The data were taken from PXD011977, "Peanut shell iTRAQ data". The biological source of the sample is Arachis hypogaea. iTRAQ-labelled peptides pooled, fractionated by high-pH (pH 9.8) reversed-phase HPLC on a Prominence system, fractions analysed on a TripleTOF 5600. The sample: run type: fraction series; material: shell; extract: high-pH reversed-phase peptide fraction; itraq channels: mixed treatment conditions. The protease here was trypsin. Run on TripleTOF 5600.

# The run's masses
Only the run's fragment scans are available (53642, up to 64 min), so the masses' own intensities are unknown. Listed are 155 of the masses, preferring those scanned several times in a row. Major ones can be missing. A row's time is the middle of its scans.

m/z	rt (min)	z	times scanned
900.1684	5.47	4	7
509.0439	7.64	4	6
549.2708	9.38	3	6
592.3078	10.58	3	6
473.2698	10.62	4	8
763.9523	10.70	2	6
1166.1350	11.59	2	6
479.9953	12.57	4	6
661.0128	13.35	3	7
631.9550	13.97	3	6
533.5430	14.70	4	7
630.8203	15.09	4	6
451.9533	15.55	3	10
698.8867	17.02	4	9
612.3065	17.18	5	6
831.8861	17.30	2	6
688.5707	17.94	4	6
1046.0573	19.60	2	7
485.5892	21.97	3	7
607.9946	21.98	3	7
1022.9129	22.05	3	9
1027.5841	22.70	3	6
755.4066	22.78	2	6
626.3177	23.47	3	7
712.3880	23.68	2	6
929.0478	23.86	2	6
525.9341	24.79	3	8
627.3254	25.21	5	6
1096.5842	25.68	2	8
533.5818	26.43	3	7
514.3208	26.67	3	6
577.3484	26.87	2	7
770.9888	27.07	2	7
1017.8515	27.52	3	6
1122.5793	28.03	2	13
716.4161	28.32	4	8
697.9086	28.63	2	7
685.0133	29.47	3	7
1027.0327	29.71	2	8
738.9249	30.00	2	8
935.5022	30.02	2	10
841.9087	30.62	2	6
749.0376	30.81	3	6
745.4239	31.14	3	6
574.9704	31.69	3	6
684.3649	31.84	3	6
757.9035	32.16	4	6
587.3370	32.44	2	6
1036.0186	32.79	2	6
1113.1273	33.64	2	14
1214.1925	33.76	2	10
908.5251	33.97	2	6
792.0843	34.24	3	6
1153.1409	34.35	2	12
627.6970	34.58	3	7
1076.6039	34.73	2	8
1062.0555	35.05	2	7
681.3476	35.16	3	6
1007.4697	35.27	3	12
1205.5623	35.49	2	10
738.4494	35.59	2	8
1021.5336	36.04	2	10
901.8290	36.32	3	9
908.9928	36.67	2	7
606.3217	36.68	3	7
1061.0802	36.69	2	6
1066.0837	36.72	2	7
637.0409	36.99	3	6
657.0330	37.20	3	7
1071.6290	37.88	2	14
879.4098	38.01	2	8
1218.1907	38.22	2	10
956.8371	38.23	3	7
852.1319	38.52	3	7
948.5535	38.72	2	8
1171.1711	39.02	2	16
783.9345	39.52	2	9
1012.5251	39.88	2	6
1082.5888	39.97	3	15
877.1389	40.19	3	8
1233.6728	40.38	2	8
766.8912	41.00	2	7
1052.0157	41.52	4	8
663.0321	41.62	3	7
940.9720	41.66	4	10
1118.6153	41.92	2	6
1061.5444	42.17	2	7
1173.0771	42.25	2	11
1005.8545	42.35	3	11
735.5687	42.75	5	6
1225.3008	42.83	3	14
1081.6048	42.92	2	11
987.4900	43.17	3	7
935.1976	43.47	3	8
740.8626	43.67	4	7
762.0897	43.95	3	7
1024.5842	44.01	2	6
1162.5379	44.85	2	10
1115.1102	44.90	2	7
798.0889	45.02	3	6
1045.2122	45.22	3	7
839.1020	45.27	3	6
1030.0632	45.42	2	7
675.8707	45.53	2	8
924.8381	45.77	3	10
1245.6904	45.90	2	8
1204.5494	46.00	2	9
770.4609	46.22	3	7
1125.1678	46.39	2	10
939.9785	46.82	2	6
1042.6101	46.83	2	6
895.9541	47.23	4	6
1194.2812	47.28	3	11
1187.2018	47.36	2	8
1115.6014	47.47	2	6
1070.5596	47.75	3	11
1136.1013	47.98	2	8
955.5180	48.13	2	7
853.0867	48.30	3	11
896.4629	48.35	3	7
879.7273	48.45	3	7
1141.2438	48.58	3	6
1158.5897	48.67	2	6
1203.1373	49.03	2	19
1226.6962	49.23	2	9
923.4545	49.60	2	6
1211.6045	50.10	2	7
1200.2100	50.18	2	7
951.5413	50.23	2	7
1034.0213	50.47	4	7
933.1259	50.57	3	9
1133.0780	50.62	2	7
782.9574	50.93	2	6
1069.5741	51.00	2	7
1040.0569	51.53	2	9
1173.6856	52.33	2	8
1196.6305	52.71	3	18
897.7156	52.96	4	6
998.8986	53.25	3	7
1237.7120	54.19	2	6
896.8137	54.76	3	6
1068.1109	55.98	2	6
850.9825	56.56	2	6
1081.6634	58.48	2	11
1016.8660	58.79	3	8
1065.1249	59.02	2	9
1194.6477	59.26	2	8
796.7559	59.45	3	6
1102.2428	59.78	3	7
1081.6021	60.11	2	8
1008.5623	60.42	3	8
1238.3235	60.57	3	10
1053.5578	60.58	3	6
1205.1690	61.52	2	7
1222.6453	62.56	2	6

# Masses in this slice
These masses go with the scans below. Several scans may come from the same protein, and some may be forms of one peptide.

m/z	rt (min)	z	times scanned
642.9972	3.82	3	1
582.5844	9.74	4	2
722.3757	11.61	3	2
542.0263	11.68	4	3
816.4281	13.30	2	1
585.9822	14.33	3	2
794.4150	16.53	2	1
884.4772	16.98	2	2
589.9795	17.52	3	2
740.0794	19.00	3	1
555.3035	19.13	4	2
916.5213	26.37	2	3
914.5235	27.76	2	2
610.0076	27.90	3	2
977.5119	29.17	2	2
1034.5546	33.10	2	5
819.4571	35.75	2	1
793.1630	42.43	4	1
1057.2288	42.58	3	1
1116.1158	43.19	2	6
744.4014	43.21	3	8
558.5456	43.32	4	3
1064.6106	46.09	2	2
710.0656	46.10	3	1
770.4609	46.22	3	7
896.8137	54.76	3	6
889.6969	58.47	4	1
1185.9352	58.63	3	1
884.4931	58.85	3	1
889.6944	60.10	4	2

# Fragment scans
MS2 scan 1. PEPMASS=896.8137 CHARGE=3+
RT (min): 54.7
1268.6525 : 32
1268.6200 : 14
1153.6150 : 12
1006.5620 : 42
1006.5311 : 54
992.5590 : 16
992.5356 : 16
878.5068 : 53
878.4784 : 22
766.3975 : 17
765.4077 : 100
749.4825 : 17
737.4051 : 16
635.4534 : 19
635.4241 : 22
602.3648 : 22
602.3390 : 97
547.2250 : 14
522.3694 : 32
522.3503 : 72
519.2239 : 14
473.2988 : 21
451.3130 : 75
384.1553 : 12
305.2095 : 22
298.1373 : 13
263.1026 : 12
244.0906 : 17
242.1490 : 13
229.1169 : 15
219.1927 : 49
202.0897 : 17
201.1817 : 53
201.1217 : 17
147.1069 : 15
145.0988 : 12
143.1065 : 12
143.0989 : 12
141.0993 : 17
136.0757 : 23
Fragment annotation:
mz,ion
451.3130,y1
522.3503,y2
635.4241,y3
749.4825,y4
992.5590,y6
473.2988,b2
602.3390,b3
765.4077,b4
878.4784,b5
1006.5620,b6
1153.6150,b7
1268.6525,b8
737.4051,a4
201.1217,SL internal
229.1169,DL internal
242.1490,LQ internal
244.0906,DQ internal
263.1026,FD internal
136.0757,immonium Y
305.2095,whole tag
Best candidate: [iTRAQ8plex]-PAEYLQFDLDSLDQNLAK[iTRAQ8plex]
Est. probability: 99%
Could also be: -

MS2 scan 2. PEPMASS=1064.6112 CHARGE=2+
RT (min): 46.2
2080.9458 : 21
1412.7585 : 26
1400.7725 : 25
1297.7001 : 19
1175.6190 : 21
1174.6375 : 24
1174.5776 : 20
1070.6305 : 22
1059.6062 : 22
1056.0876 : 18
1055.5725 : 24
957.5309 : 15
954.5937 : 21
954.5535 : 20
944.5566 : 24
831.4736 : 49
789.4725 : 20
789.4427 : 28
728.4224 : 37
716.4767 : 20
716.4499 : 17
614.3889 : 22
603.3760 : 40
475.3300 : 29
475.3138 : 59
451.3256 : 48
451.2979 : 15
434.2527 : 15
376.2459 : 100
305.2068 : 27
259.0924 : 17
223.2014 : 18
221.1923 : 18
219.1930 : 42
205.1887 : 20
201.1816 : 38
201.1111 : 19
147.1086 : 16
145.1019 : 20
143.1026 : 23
Fragment annotation:
mz,ion
451.3256,y1
614.3889,y2
728.4224,y3
954.5937,y5
1412.7585,y9
376.2459,b1
475.3138,b2
603.3760,b3
716.4499,b4
831.4736,b5
944.5566,b6
1059.6062,b7
1174.6375,b8
1400.7725,b10
1056.0876,precursor-NH3++
Best candidate: [iTRAQ8plex]-AVQIDLDDLINYK[iTRAQ8plex]
Est. probability: 99%
Could also be: -

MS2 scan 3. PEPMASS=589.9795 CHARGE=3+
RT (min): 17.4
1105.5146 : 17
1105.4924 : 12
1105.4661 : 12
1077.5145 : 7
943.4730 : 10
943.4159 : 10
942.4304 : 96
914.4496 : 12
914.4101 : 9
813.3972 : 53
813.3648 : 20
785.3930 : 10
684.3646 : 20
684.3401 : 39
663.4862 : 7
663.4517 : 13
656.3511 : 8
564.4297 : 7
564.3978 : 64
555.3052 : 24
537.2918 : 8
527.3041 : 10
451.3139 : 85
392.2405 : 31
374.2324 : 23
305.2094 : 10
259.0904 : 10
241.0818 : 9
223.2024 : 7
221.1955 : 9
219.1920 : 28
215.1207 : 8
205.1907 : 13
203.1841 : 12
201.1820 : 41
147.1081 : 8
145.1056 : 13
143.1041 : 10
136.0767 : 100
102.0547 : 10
Fragment annotation:
mz,ion
451.3139,y1
564.3978,y2
392.2405,b1
555.3052,b2
684.3401,b3
813.3972,b4
942.4304,b5
1105.4924,b6
537.2918,b2-H2O
527.3041,a2
656.3511,a3
785.3930,a4
241.0818,EE-H2O internal
259.0904,EE internal
102.0547,immonium E
136.0767,immonium Y
305.2094,whole tag
Best candidate: [iTRAQ8plex]-SYEEEYVLK[iTRAQ8plex]
Est. probability: 99%
Could also be: -

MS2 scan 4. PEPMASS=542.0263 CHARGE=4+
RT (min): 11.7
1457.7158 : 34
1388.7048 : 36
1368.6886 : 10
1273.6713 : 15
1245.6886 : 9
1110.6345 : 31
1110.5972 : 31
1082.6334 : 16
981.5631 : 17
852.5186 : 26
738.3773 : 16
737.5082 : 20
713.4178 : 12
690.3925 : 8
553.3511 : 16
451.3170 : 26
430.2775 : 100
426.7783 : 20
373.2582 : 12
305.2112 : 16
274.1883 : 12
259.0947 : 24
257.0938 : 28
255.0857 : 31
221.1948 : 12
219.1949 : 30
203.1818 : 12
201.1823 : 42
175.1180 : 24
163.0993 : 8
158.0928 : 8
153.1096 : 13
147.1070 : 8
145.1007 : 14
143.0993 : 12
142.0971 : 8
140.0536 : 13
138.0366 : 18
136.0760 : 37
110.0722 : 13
Fragment annotation:
mz,ion
175.1180,y1
274.1883,y2
373.2582,y3
430.2775,y4
690.3925,y6
737.5082,b1
426.7783,b2++
981.5631,b3
1110.6345,b4
1273.6713,b5
1388.7048,b6
738.3773,b7++
158.0928,y1-NH3
1457.7158,b7-H2O
1082.6334,a4
1245.6886,a5
136.0760,immonium Y
305.2112,whole tag
Best candidate: [iTRAQ8plex]-K[iTRAQ8plex]DEEYDSM[Oxidation]LGVVR
Est. probability: 99%
Could also be: -

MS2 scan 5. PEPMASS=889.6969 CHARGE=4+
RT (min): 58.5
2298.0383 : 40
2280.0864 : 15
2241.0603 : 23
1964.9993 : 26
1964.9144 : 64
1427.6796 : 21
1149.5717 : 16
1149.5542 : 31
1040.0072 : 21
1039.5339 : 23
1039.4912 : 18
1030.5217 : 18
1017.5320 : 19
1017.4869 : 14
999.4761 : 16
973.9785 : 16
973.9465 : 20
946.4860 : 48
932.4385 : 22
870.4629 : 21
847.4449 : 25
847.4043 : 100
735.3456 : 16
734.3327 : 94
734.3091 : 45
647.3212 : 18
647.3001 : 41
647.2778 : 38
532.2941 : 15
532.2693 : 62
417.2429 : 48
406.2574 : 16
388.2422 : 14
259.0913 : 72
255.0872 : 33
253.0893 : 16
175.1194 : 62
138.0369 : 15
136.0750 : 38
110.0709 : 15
Fragment annotation:
mz,ion
175.1194,y1
417.2429,y3
532.2693,y4
647.3001,y5
734.3327,y6
847.4043,y7
946.4860,y8
1017.5320,y9
406.2574,b1
870.4629,b5
999.4761,b6
1427.6796,b10
932.4385,b14++
1964.9144,b15
1039.5339,b16++
2241.0603,b17
1149.5542,b18++
973.9785,b15-H2O++
1030.5217,b16-H2O++
2280.0864,b18-H2O
259.0913,EE internal
110.0709,immonium H
136.0750,immonium Y
Best candidate: [iTRAQ8plex]-TFSTEEEALDLAHDTIYGLGAAVISN[Deamidated]DLER
Est. probability: 98%
Could also be: -

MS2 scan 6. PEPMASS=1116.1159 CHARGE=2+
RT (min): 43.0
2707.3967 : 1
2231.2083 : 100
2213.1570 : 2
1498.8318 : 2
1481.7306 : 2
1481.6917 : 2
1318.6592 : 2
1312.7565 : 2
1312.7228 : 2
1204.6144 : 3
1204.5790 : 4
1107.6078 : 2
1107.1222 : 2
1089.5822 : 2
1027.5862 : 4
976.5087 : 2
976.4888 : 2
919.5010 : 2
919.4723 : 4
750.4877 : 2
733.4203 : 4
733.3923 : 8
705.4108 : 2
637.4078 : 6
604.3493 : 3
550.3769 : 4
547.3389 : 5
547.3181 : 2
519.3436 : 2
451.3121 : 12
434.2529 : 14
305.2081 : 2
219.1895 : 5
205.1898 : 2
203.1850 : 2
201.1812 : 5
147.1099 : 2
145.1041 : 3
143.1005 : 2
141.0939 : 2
Fragment annotation:
mz,ion
451.3121,y1
550.3769,y2
637.4078,y3
750.4877,y4
1027.5862,y6
1312.7565,y9
1498.8318,y10
434.2529,b1
547.3389,b2
604.3493,b3
733.3923,b4
919.4723,b5
976.5087,b6
1089.5822,b7
1204.6144,b8
1318.6592,b9
1481.7306,b10
519.3436,a2
1107.1222,precursor-H2O++
1107.6078,precursor-NH3++
2231.2083,precursor
Best candidate: [iTRAQ8plex]-ELGEWGLDNYLSVK[iTRAQ8plex]
Est. probability: 99%
Could also be: -

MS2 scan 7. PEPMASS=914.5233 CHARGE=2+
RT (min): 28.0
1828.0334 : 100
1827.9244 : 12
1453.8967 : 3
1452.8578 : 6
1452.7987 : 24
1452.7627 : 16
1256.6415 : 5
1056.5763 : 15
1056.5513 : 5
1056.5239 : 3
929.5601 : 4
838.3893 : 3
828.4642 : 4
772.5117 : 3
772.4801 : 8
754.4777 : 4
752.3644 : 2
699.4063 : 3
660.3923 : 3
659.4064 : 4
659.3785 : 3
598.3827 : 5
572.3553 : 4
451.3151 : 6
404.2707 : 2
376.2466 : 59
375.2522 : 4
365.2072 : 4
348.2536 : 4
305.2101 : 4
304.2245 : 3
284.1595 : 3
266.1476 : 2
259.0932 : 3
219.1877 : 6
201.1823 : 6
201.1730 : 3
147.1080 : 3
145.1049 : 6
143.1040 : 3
Fragment annotation:
mz,ion
451.3151,y1
598.3827,y2
828.4642,y4
1056.5763,y6
1452.7987,y10
376.2466,b1
659.4064,b4
772.4801,b5
754.4777,b5-H2O
348.2536,a1
1828.0334,precursor
266.1476,PVS-H2O internal
284.1595,PVS internal
305.2101,whole tag
Best candidate: [iTRAQ8plex]-APVSLPMETFK[iTRAQ8plex]
Est. probability: 99%
Could also be: -

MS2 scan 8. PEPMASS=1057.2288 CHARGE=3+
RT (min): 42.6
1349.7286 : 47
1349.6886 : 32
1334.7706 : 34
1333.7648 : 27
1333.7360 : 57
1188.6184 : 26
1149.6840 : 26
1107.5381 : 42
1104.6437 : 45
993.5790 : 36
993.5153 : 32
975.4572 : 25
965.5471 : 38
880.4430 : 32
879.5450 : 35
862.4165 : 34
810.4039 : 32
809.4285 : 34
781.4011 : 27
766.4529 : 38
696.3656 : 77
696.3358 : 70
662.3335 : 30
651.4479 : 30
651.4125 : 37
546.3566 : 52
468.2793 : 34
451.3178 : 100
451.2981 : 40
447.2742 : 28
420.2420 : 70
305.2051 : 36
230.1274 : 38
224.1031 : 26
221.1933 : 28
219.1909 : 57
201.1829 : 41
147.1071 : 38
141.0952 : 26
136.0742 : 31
Fragment annotation:
mz,ion
451.3178,y1
766.4529,y4
879.5450,y5
993.5790,y6
1149.6840,y8
1333.7648,y10
468.2793,b1
696.3656,b4
880.4430,b6
993.5153,b7
1349.6886,b11
136.0742,immonium Y
1334.7706,y10 M+1
Best candidate: [iTRAQ8plex]-YGGNPSLGGIELMNEPSGVNLDSLK[iTRAQ8plex]
Est. probability: 90%
Could also be: -

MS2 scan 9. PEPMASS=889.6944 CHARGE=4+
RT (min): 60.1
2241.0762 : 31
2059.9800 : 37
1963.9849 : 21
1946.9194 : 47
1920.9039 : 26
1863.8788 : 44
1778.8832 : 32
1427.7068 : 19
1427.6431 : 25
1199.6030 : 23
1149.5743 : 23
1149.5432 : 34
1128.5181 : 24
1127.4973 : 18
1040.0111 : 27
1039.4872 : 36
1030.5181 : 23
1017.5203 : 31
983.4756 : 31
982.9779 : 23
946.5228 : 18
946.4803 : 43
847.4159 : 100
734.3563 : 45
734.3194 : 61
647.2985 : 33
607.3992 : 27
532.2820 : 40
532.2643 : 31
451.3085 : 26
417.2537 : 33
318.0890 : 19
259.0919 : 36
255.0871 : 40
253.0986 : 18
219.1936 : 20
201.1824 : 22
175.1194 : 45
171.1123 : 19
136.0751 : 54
Same precursor as scan 5, but 2 min later. The peaks in common include that scan's y1, y3, y4, y5, y6, y7, y8 and y9.
Fragment annotation:
mz,ion
175.1194,y1
417.2537,y3
532.2643,y4
647.2985,y5
734.3194,y6
847.4159,y7
946.4803,y8
1017.5203,y9
1128.5181,b7
1427.7068,b10
1863.8788,b14
982.9779,b15++
2241.0762,b17
1149.5432,b18++
1946.9194,b15-H2O
2059.9800,b16-H2O
1030.5181,b16-H2O++
171.1123,GL internal
259.0919,EE internal
136.0751,immonium Y
983.4756,b15++ M+1
Best candidate: [iTRAQ8plex]-TFSTEEEALDLAHDTIYGLGAAVISN[Deamidated]DLER
Est. probability: 90%
Could also be: -

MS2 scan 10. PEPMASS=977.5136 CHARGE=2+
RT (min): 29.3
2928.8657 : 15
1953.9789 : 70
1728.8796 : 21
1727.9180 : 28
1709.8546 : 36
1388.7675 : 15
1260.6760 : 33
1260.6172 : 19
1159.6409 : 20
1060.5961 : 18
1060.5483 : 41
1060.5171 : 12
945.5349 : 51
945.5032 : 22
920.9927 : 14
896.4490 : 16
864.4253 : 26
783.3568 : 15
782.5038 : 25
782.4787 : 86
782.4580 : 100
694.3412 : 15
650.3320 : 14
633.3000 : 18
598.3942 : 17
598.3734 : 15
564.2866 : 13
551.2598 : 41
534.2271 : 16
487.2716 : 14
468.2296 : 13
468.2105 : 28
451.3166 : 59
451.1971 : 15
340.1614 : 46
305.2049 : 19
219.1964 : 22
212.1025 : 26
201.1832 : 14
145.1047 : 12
Fragment annotation:
mz,ion
451.3166,y1
598.3942,y2
782.4787,y4
945.5349,y5
1060.5483,y6
1159.6409,y7
1260.6760,y8
1727.9180,y12
920.9927,y13++
694.3412,b6
1709.8546,y12-H2O
340.1614,PNQ internal
Best candidate: [Acetyl]-ALPNQQTVDYPSFK[iTRAQ8plex]
Est. probability: 99%
Could also be: -

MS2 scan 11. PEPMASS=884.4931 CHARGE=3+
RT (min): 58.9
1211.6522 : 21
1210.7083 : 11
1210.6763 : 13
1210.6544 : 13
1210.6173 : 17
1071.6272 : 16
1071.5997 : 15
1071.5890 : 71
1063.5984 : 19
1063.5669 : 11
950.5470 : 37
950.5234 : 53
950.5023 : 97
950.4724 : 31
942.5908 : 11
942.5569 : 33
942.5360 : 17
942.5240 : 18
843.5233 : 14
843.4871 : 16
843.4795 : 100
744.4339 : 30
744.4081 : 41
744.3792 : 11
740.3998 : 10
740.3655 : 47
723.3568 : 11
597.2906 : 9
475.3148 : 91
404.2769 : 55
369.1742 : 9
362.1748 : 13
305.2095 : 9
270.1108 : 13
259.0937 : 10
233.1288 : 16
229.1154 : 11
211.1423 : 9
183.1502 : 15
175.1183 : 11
Fragment annotation:
mz,ion
175.1183,y1
740.3655,y6
950.5023,y8
1063.5984,y9
1210.6544,y10
404.2769,b1
475.3148,b2
744.4081,b5
843.4871,b6
942.5569,b7
1071.5997,b8
723.3568,y6-NH3
362.1748,y6-NH3++
211.1423,LP internal
229.1154,VE internal
369.1742,PGDV internal
305.2095,whole tag
Best candidate: [iTRAQ8plex]-VAPGDVVELSGIFLPIPYTGFR
Est. probability: 99%
Could also be: -

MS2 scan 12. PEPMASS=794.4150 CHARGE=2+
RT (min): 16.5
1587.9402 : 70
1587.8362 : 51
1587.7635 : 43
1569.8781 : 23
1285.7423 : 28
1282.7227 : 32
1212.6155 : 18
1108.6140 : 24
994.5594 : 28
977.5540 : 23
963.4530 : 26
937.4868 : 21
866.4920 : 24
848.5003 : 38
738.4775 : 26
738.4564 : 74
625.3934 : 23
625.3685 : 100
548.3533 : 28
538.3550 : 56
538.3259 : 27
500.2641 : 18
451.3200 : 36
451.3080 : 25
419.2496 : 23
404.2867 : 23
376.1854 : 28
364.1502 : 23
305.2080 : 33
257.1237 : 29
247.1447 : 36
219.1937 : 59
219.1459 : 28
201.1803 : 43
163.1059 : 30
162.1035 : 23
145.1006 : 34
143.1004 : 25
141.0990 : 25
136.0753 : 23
Fragment annotation:
mz,ion
451.3200,y1
538.3550,y2
625.3934,y3
738.4564,y4
247.1447,b2
376.1854,b3
963.4530,b8
848.5003,y5-H2O
977.5540,y6-NH3
1108.6140,y7-NH3
219.1459,a2
1587.8362,precursor
364.1502,FES internal
Best candidate: VFESMQQLSSK[iTRAQ8plex]
Est. probability: 99%
Could also be: -

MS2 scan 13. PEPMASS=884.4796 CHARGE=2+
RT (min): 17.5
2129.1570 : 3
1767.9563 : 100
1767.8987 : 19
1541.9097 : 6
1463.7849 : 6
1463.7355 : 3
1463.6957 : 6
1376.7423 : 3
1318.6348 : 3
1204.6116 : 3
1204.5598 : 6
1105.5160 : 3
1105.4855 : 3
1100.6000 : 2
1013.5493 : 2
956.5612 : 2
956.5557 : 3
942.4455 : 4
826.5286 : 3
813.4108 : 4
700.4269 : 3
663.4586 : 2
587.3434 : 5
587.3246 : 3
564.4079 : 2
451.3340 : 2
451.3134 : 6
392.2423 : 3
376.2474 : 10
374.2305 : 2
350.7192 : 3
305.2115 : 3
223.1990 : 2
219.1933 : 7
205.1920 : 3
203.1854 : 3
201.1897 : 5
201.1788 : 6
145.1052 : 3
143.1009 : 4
The same neutral mass as scan 3, in a different charge state and at about the same time. Recurring here: that scan's b1, b5, b6, y1 and y2.
Fragment annotation:
mz,ion
451.3134,y1
564.4079,y2
663.4586,y3
826.5286,y4
1376.7423,y8
392.2423,b1
942.4455,b5
1105.4855,b6
1204.5598,b7
1767.9563,precursor
305.2115,whole tag
Best candidate: [iTRAQ8plex]-SYEEEYVLK[iTRAQ8plex]
Est. probability: 90%
Could also be: -

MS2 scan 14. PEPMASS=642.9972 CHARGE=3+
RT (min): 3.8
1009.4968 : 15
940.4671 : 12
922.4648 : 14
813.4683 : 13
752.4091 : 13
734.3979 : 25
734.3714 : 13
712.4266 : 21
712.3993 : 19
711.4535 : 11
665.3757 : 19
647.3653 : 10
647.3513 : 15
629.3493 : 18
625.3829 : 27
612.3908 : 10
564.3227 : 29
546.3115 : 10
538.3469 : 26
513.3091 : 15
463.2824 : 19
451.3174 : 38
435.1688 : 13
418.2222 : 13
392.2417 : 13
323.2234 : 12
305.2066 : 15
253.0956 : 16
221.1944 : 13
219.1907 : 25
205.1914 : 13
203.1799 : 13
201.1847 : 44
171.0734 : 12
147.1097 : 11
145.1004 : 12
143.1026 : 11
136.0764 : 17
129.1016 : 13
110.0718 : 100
Fragment annotation:
mz,ion
451.3174,y1
538.3469,y2
625.3829,y3
712.4266,y4
813.4683,y5
392.2417,b1
463.2824,b2
564.3227,b3
665.3757,b4
752.4091,b5
546.3115,b3-H2O
647.3653,b4-H2O
734.3979,b5-H2O
922.4648,b7-H2O
1009.4968,b8-H2O
Best candidate: [iTRAQ8plex]-SATTSTSSSTSSSK[iTRAQ8plex]
Est. probability: 99%
Could also be: -

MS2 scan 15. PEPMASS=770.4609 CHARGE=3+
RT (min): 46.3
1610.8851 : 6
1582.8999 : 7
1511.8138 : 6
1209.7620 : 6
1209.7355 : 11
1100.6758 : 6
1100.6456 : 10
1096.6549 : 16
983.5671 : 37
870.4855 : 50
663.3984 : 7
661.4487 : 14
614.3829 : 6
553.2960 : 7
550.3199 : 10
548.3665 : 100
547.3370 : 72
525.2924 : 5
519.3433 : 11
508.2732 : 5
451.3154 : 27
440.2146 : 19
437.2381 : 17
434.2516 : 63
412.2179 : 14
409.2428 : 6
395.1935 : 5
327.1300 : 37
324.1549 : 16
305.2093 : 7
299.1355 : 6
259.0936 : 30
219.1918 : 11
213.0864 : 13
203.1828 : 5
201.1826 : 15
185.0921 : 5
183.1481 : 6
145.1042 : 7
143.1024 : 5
Fragment annotation:
mz,ion
451.3154,y1
548.3665,y2
661.4487,y3
1100.6758,y7
434.2516,b1
547.3370,b2
870.4855,b5
983.5671,b6
1096.6549,b7
1209.7355,b8
519.3433,a2
185.0921,PD-CO internal
213.0864,PD internal
324.1549,PPE internal
327.1300,PDN internal
437.2381,IPPE internal
440.2146,LPDN internal
550.3199,PPELI internal
553.2960,PDNIL internal
305.2093,whole tag
Best candidate: [iTRAQ8plex]-EIPPELILPDNILPK[iTRAQ8plex]
Est. probability: 99%
Could also be: -

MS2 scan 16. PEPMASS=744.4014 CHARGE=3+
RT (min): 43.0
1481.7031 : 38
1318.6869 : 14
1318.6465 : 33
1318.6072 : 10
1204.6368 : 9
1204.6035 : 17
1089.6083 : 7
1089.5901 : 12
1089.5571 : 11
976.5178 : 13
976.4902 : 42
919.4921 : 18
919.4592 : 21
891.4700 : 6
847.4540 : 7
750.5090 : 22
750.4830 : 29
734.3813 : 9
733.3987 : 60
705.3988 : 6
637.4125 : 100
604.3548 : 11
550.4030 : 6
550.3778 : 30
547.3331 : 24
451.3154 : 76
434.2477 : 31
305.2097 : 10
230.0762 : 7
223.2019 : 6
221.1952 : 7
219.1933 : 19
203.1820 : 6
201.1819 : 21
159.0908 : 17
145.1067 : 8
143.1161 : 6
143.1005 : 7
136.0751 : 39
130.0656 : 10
The same neutral mass as scan 6, at another charge and at about the same time. The peaks in common include scan 6's b6, b7, b8, b9, b10, y1, y2 and y3.
Fragment annotation:
mz,ion
451.3154,y1
550.3778,y2
637.4125,y3
750.5090,y4
434.2477,b1
547.3331,b2
604.3548,b3
733.3987,b4
919.4921,b5
976.4902,b6
1089.5901,b7
1204.6035,b8
1318.6465,b9
1481.7031,b10
705.3988,a4
230.0762,DN internal
136.0751,immonium Y
159.0908,immonium W
305.2097,whole tag
Best candidate: [iTRAQ8plex]-ELGEWGLDNYLSVK[iTRAQ8plex]
Est. probability: 99%
Could also be: -

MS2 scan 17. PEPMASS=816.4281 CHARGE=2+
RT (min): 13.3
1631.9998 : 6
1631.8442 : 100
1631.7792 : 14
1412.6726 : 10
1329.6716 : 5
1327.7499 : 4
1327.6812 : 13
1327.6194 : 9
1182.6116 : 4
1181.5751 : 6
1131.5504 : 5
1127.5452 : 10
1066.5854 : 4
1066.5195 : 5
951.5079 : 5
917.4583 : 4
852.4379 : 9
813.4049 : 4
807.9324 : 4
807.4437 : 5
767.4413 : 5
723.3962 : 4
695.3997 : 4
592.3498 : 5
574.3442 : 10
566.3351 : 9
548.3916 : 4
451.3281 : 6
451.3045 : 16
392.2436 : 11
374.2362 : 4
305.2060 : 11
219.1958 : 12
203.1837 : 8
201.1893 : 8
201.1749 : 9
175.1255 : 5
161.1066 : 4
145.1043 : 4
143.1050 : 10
Fragment annotation:
mz,ion
566.3351,y2
1127.5452,y7
392.2436,b1
592.3498,b3
723.3962,b4
852.4379,b5
951.5079,b6
1066.5195,b7
1181.5751,b8
574.3442,b3-H2O
695.3997,a4
807.4437,precursor-H2O++
807.9324,precursor-NH3++
Best candidate: [iTRAQ8plex]-SLSMEVDDK[iTRAQ8plex]
Est. probability: 99%
Could also be: -

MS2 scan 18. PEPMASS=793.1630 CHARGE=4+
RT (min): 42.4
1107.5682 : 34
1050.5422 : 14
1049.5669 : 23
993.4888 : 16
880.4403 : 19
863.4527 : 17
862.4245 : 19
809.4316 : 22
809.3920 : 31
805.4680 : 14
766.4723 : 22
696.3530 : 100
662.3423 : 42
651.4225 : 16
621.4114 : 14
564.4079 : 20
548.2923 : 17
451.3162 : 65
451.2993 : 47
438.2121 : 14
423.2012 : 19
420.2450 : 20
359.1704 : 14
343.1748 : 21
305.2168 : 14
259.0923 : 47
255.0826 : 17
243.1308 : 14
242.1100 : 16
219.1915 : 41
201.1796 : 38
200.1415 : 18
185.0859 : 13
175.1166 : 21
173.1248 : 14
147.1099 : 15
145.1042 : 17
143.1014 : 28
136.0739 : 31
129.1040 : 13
Same neutral mass as scan 8, at another charge and at about the same time. The peaks in common include that scan's b4, b6 and y1.
Fragment annotation:
mz,ion
451.3162,y1
564.4079,y2
651.4225,y3
766.4723,y4
696.3530,b4
880.4403,b6
1050.5422,b8
1107.5682,b9
862.4245,b6-H2O
242.1100,PSG internal
359.1704,LMN internal
136.0739,immonium Y
Best candidate: [iTRAQ8plex]-YGGNPSLGGIELMNEPSGVNLDSLK[iTRAQ8plex]
Est. probability: 90%
Could also be: -

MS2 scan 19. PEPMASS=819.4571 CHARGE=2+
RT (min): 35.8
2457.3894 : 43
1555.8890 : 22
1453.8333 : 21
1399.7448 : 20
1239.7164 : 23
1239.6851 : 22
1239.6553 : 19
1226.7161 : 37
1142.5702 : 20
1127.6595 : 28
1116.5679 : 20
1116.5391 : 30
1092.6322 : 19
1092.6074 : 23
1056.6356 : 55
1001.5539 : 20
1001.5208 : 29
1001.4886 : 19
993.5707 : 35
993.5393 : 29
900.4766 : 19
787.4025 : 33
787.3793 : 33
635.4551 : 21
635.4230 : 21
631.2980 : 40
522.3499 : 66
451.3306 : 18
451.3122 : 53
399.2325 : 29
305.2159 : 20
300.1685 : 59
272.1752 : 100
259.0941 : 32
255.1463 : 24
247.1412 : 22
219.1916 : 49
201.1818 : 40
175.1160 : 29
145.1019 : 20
Fragment annotation:
mz,ion
451.3122,y1
522.3499,y2
635.4230,y3
993.5393,y6
1092.6322,y7
1239.6851,y8
300.1685,b2
399.2325,b3
1116.5679,b9
272.1752,a2
Best candidate: WIVFVDNEIAK[iTRAQ8plex]
Est. probability: 99%
Could also be: -

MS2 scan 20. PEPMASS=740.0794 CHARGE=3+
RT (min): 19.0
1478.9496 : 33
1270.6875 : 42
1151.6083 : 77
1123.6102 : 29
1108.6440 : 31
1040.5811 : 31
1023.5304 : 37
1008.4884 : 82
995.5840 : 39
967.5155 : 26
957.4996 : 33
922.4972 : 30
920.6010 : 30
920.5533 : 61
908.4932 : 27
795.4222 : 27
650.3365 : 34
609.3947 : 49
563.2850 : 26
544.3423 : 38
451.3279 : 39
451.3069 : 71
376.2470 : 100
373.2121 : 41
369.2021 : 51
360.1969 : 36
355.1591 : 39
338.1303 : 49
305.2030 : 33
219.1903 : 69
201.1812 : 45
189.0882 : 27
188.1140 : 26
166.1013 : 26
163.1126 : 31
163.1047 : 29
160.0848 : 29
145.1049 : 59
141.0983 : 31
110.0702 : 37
Fragment annotation:
mz,ion
609.3947,y3
305.2030,y3++
376.2470,b1
544.3423,b3
1151.6083,b9
373.2121,TLSA internal
110.0702,immonium H
Best candidate: [iTRAQ8plex]-APAIGDHGQFPTLSAK[iTRAQ8plex]
Est. probability: 90%
Could also be: -

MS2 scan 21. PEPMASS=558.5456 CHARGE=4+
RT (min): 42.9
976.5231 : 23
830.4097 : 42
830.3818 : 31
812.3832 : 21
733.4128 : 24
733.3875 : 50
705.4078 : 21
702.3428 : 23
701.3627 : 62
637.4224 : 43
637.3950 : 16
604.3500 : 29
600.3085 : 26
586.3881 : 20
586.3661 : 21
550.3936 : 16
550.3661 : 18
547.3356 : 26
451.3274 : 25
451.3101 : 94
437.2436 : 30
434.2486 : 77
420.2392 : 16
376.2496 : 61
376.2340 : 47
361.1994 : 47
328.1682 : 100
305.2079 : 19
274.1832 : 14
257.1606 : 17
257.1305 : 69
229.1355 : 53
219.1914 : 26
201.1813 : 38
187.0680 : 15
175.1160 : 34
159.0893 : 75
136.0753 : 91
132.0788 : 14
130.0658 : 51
The same neutral mass as scan 16, in a different charge state and at about the same time. The peaks in common include scan 16's b1, b2, b3, b4, y1 and y3.
Fragment annotation:
mz,ion
451.3101,y1
550.3936,y2
637.4224,y3
434.2486,b1
547.3356,b2
604.3500,b3
733.4128,b4
976.5231,b6
705.4078,a4
136.0753,immonium Y
159.0893,immonium W
Best candidate: [iTRAQ8plex]-ELGEWGLDNYLSVK[iTRAQ8plex]
Est. probability: 99%
Could also be: -

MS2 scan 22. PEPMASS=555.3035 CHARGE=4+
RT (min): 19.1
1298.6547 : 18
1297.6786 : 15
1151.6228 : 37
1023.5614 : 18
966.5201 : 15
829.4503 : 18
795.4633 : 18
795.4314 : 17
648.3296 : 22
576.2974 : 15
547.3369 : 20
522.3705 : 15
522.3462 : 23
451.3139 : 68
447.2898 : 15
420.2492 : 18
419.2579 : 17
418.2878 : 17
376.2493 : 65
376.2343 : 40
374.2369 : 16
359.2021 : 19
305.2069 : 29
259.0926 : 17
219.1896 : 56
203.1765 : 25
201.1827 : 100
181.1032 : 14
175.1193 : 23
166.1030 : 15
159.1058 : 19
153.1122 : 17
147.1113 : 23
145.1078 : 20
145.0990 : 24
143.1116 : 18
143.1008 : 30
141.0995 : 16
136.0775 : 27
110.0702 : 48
Fragment annotation:
mz,ion
451.3139,y1
522.3462,y2
376.2493,b1
966.5201,b7
1023.5614,b8
1151.6228,b9
576.2974,b9++
1298.6547,b10
829.4503,y13-NH3++
110.0702,immonium H
Best candidate: [iTRAQ8plex]-APAIGDHGQFPTLSAK[iTRAQ8plex]
Est. probability: 90%
Could also be: -

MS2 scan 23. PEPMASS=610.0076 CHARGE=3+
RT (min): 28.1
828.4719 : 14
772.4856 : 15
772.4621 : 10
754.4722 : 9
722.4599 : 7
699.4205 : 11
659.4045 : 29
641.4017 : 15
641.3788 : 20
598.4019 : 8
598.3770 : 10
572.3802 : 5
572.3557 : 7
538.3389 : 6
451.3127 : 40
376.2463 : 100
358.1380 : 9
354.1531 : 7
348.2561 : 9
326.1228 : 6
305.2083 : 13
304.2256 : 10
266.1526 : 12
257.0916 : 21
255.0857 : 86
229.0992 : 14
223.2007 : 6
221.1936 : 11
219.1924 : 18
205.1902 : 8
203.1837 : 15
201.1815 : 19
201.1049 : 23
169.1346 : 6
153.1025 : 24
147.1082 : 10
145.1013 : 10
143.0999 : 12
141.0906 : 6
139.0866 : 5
The same neutral mass as scan 7, in a different charge state and at about the same time. Recurring here: that scan's b1, b4, b5, y1, y2 and y4.
Fragment annotation:
mz,ion
451.3127,y1
598.3770,y2
699.4205,y3
828.4719,y4
376.2463,b1
572.3802,b3
659.4045,b4
772.4856,b5
641.4017,b4-H2O
754.4722,b5-H2O
348.2561,a1
358.1380,PME internal
305.2083,whole tag
Best candidate: [iTRAQ8plex]-APVSLPMETFK[iTRAQ8plex]
Est. probability: 99%
Could also be: -

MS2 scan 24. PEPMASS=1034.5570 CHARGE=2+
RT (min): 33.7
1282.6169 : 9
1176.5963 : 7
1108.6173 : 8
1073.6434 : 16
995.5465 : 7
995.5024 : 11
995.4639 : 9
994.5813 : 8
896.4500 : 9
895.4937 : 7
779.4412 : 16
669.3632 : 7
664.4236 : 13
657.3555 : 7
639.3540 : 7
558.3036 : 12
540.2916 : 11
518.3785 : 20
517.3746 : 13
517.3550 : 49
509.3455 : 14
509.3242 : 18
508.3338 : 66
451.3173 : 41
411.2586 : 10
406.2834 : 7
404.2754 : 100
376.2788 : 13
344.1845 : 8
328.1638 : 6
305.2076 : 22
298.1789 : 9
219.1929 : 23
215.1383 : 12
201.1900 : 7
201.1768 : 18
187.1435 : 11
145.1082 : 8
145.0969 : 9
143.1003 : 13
Fragment annotation: no ion series assigned
Best candidate: not identified

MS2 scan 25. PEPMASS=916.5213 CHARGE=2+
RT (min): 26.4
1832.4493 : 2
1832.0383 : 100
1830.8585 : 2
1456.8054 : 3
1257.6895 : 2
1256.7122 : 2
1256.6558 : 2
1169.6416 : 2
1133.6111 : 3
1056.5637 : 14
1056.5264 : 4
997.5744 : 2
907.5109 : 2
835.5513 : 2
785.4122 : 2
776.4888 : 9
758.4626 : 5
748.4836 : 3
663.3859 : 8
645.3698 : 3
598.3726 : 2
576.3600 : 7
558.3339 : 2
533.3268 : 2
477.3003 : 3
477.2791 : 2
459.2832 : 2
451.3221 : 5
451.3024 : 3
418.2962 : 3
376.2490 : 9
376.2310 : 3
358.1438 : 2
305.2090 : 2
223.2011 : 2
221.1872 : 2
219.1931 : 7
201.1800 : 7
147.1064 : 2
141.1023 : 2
Fragment annotation:
mz,ion
451.3221,y1
1056.5637,y6
1169.6416,y7
1456.8054,y10
376.2490,b1
477.3003,b2
576.3600,b3
663.3859,b4
776.4888,b5
1133.6111,b8
459.2832,b2-H2O
758.4626,b5-H2O
748.4836,a5
907.5109,precursor-H2O++
1832.0383,precursor
358.1438,PME internal
305.2090,whole tag
Best candidate: [iTRAQ8plex]-ATVSLPMETFK[iTRAQ8plex]
Est. probability: 99%
Could also be: -

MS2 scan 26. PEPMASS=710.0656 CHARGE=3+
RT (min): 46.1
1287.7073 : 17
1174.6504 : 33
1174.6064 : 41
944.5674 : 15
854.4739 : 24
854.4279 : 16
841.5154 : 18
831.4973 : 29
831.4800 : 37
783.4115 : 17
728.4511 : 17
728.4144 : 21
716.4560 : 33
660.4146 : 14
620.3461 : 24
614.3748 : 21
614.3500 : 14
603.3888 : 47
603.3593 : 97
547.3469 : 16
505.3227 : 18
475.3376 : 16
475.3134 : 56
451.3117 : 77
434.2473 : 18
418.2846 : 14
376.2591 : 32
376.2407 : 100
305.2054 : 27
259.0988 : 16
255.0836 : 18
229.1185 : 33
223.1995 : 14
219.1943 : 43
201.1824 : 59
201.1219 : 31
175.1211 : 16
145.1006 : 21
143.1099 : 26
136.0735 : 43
The same neutral mass as scan 2, in a different charge state and at about the same time. Recurring here: that scan's b1, b2, b3, b4, b5, b6, y2 and y3.
Fragment annotation:
mz,ion
451.3117,y1
614.3748,y2
728.4144,y3
841.5154,y4
376.2407,b1
475.3134,b2
603.3888,b3
716.4560,b4
831.4800,b5
944.5674,b6
1174.6064,b8
1287.7073,b9
136.0735,immonium Y
Best candidate: [iTRAQ8plex]-AVQIDLDDLINYK[iTRAQ8plex]
Est. probability: 99%
Could also be: -

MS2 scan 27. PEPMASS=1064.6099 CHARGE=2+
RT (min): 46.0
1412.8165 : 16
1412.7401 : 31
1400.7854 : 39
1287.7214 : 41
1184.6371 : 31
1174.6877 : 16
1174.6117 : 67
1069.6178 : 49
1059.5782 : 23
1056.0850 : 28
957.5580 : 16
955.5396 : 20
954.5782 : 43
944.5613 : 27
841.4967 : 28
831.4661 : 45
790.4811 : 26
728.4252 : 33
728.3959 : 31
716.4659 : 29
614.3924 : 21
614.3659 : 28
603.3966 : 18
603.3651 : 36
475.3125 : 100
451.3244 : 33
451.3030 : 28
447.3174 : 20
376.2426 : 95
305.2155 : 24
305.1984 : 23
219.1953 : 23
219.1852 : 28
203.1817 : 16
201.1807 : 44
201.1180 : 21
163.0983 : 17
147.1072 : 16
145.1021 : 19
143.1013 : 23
The same precursor as scan 2 and at about the same time. The peaks in common include scan 2's b6, b8, b10, y1, y2, y3, y5 and y9.
Fragment annotation:
mz,ion
451.3244,y1
614.3924,y2
728.4252,y3
841.4967,y4
954.5782,y5
1069.6178,y6
1184.6371,y7
1412.7401,y9
376.2426,b1
475.3125,b2
603.3651,b3
716.4659,b4
831.4661,b5
944.5613,b6
1059.5782,b7
1174.6117,b8
1287.7214,b9
1400.7854,b10
447.3174,a2
1056.0850,precursor-NH3++
Best candidate: [iTRAQ8plex]-AVQIDLDDLINYK[iTRAQ8plex]
Est. probability: 99%
Could also be: -

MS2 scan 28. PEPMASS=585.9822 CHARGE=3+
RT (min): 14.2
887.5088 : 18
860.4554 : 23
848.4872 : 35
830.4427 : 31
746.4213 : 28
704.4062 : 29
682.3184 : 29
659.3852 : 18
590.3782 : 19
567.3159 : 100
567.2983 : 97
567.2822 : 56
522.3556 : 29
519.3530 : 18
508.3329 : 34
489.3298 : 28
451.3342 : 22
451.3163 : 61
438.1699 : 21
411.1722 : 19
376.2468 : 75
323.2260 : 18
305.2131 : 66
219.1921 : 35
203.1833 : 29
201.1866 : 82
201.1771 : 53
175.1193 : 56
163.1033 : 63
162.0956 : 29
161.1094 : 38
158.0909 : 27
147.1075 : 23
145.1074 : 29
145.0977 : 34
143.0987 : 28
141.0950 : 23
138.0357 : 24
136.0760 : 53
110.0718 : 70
Fragment annotation:
mz,ion
175.1193,y1
567.2983,y5
682.3184,y6
376.2468,b1
489.3298,b2
590.3782,b3
848.4872,b6
158.0909,y1-NH3
110.0718,immonium H
305.2131,whole tag
Best candidate: [iTRAQ8plex]-ALTNSGLIDPASHR
Est. probability: 99%
Could also be: -

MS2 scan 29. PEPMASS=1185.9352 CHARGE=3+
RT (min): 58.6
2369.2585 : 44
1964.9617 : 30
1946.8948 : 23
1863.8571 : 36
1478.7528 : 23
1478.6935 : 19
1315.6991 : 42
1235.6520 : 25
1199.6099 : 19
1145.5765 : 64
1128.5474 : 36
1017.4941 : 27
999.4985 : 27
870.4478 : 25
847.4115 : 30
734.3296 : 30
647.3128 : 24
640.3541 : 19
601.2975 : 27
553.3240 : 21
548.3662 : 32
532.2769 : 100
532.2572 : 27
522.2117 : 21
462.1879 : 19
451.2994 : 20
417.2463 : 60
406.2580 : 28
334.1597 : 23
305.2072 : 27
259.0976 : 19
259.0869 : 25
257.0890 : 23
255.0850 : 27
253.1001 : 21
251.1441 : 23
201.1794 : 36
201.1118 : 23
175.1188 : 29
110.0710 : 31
Same neutral mass as scan 5, at another charge and at about the same time. The peaks in common include that scan's b1, b5, b6, y1, y3, y4, y6 and y7.
Fragment annotation:
mz,ion
175.1188,y1
417.2463,y3
532.2769,y4
734.3296,y6
847.4115,y7
1145.5765,y11
1315.6991,y13
1478.7528,y14
406.2580,b1
553.3240,b2
640.3541,b3
870.4478,b5
999.4985,b6
1128.5474,b7
1863.8571,b14
1964.9617,b15
1946.8948,b15-H2O
110.0710,immonium H
Best candidate: [iTRAQ8plex]-TFSTEEEALDLAHDTIYGLGAAVISN[Deamidated]DLER
Est. probability: 90%
Could also be: -

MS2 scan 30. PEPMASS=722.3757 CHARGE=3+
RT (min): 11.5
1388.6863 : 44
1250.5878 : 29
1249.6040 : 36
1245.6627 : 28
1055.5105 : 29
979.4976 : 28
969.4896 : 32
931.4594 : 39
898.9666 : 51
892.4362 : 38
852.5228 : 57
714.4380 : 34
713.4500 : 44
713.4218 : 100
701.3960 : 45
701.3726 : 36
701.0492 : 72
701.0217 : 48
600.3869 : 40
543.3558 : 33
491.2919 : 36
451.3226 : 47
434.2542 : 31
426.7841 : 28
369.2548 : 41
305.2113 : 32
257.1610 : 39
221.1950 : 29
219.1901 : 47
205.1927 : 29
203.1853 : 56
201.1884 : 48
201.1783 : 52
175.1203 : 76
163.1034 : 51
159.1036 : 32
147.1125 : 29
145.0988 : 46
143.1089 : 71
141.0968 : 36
Fragment annotation:
mz,ion
175.1203,y1
543.3558,y5
892.4362,y8
1055.5105,y9
369.2548,b1++
852.5228,b2
491.2919,b3++
1388.6863,b6
257.1610,y2-NH3
713.4218,y7-CH4SO
1249.6040,y11-CH4SO
701.0492,precursor-CH4SO+++
305.2113,whole tag
Best candidate: [iTRAQ8plex]-K[iTRAQ8plex]DEEYDSM[Oxidation]LGVVR
Est. probability: 90%
Could also be: -

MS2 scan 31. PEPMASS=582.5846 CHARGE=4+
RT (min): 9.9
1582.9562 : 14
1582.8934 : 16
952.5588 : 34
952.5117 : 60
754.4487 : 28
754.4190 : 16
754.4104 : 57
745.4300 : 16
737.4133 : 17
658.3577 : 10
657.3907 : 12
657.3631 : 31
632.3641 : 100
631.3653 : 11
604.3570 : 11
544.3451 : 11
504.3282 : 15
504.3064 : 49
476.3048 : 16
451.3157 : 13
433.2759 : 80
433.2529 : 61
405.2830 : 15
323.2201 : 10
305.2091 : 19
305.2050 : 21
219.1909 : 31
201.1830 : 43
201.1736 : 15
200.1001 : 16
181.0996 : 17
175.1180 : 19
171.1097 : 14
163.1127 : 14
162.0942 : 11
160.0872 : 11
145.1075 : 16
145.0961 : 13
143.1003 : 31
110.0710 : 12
Fragment annotation:
mz,ion
175.1180,y1
657.3631,y6
754.4190,y7
952.5117,y9
1582.8934,y12
433.2759,b1
504.3064,b2
632.3641,b3
476.3048,a2
305.2091,whole tag
Best candidate: [iTRAQ8plex]-QAQLPTK[iTRAQ8plex]PTPPSQAVR
Est. probability: 99%
Could also be: -

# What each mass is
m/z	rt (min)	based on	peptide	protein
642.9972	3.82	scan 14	[iTRAQ8plex]-SATTSTSSSTSSSK[iTRAQ8plex]	2Fe-2S ferredoxin-type domain-containing protein (A0A444XE35)
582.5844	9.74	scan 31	[iTRAQ8plex]-QAQLPTK[iTRAQ8plex]PTPPSQAVR	Hyaluronan/mRNA-binding protein domain-containing protein (A0A445BDJ1)
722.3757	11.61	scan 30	[iTRAQ8plex]-K[iTRAQ8plex]DEEYDSM[Oxidation]LGVVR	Gamma carbonic anhydrase 1 (A0A444YWV3)
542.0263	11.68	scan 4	[iTRAQ8plex]-K[iTRAQ8plex]DEEYDSM[Oxidation]LGVVR	Gamma carbonic anhydrase 1 (A0A444YWV3)
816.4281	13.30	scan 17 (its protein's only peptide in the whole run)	[iTRAQ8plex]-SLSMEVDDK[iTRAQ8plex]	60S ribosomal export protein NMD3 (A0A444ZVS1) (rests on one peptide)
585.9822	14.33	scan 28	[iTRAQ8plex]-ALTNSGLIDPASHR	2Fe-2S ferredoxin-type domain-containing protein (A0A444XE35)
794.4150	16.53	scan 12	VFESMQQLSSK[iTRAQ8plex]	Hyaluronan/mRNA-binding protein domain-containing protein (A0A445BDJ1)
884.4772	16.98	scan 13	[iTRAQ8plex]-SYEEEYVLK[iTRAQ8plex]	2Fe-2S ferredoxin-type domain-containing protein (A0A444XE35)
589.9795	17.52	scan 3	[iTRAQ8plex]-SYEEEYVLK[iTRAQ8plex]	2Fe-2S ferredoxin-type domain-containing protein (A0A444XE35)
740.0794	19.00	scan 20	[iTRAQ8plex]-APAIGDHGQFPTLSAK[iTRAQ8plex]	Hyaluronan/mRNA-binding protein domain-containing protein (A0A445BDJ1)
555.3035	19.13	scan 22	[iTRAQ8plex]-APAIGDHGQFPTLSAK[iTRAQ8plex]	Hyaluronan/mRNA-binding protein domain-containing protein (A0A445BDJ1)
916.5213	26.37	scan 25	[iTRAQ8plex]-ATVSLPMETFK[iTRAQ8plex]	aminobutyraldehyde dehydrogenase (A0A445EPG6)
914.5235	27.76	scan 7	[iTRAQ8plex]-APVSLPMETFK[iTRAQ8plex]	a variant or close relative of aminobutyraldehyde dehydrogenase (A0A445EPG6)
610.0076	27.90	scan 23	[iTRAQ8plex]-APVSLPMETFK[iTRAQ8plex]	a variant or close relative of aminobutyraldehyde dehydrogenase (A0A445EPG6)
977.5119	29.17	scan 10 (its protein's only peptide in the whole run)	[Acetyl]-ALPNQQTVDYPSFK[iTRAQ8plex]	GTP-binding nuclear protein (A0A445C0U3) (rests on one peptide)
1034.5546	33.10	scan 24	unknown	-
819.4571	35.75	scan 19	WIVFVDNEIAK[iTRAQ8plex]	Uncharacterized protein (A0A444YYD4)
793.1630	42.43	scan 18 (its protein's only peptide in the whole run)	[iTRAQ8plex]-YGGNPSLGGIELMNEPSGVNLDSLK[iTRAQ8plex]	Uncharacterized protein (A0A445CY69) (rests on one peptide)
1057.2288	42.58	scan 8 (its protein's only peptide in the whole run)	[iTRAQ8plex]-YGGNPSLGGIELMNEPSGVNLDSLK[iTRAQ8plex]	Uncharacterized protein (A0A445CY69) (rests on one peptide)
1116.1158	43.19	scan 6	[iTRAQ8plex]-ELGEWGLDNYLSVK[iTRAQ8plex]	aminobutyraldehyde dehydrogenase (A0A445EPG6)
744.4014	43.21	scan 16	[iTRAQ8plex]-ELGEWGLDNYLSVK[iTRAQ8plex]	aminobutyraldehyde dehydrogenase (A0A445EPG6)
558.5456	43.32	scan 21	[iTRAQ8plex]-ELGEWGLDNYLSVK[iTRAQ8plex]	aminobutyraldehyde dehydrogenase (A0A445EPG6)
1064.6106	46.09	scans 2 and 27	[iTRAQ8plex]-AVQIDLDDLINYK[iTRAQ8plex]	DNA replication licensing factor MCM7 (A0A445CMT0)
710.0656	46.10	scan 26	[iTRAQ8plex]-AVQIDLDDLINYK[iTRAQ8plex]	DNA replication licensing factor MCM7 (A0A445CMT0)
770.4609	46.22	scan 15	[iTRAQ8plex]-EIPPELILPDNILPK[iTRAQ8plex]	Gamma carbonic anhydrase 1 (A0A444YWV3)
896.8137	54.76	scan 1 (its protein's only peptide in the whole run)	[iTRAQ8plex]-PAEYLQFDLDSLDQNLAK[iTRAQ8plex]	Chlorophyll a-b binding protein, chloroplastic (A0A445EAT1) (rests on one peptide)
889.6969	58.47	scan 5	[iTRAQ8plex]-TFSTEEEALDLAHDTIYGLGAAVISN[Deamidated]DLER	aminobutyraldehyde dehydrogenase (A0A445EPG6)
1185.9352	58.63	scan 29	[iTRAQ8plex]-TFSTEEEALDLAHDTIYGLGAAVISN[Deamidated]DLER	aminobutyraldehyde dehydrogenase (A0A445EPG6)
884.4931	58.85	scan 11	[iTRAQ8plex]-VAPGDVVELSGIFLPIPYTGFR	DNA replication licensing factor MCM7 (A0A445CMT0)
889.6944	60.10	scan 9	[iTRAQ8plex]-TFSTEEEALDLAHDTIYGLGAAVISN[Deamidated]DLER	aminobutyraldehyde dehydrogenase (A0A445EPG6)

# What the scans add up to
- Scans 2, 11, 26 and 27: 2 peptides of DNA replication licensing factor MCM7 (Ahy_A06g027112, A0A445CMT0). These scans cover residues 638-650 and 854-875 of its 1312 residues.
- Scans 3, 13, 14 and 28: 3 peptides of 2Fe-2S ferredoxin-type domain-containing protein (Ahy_B09g095250, A0A444XE35). These scans cover residues 31-44, 76-89 and 116-124 of its 194 residues.
- Scans 4, 15 and 30: 2 peptides of Gamma carbonic anhydrase 1 (Ahy_B06g086132, A0A444YWV3). These scans cover residues 238-265 of its 273 residues.
- Scans 5, 6, 7, 9, 16, 21, 23, 25 and 29: 4 peptides of aminobutyraldehyde dehydrogenase (Ahy_A01g001790, A0A445EPG6) or of its close relatives.
- Scans 12, 20, 22 and 31: 3 peptides of Hyaluronan/mRNA-binding protein domain-containing protein (Ahy_A09g041712, A0A445BDJ1). These scans cover residues 46-61, 264-274 and 353-368 of its 368 residues.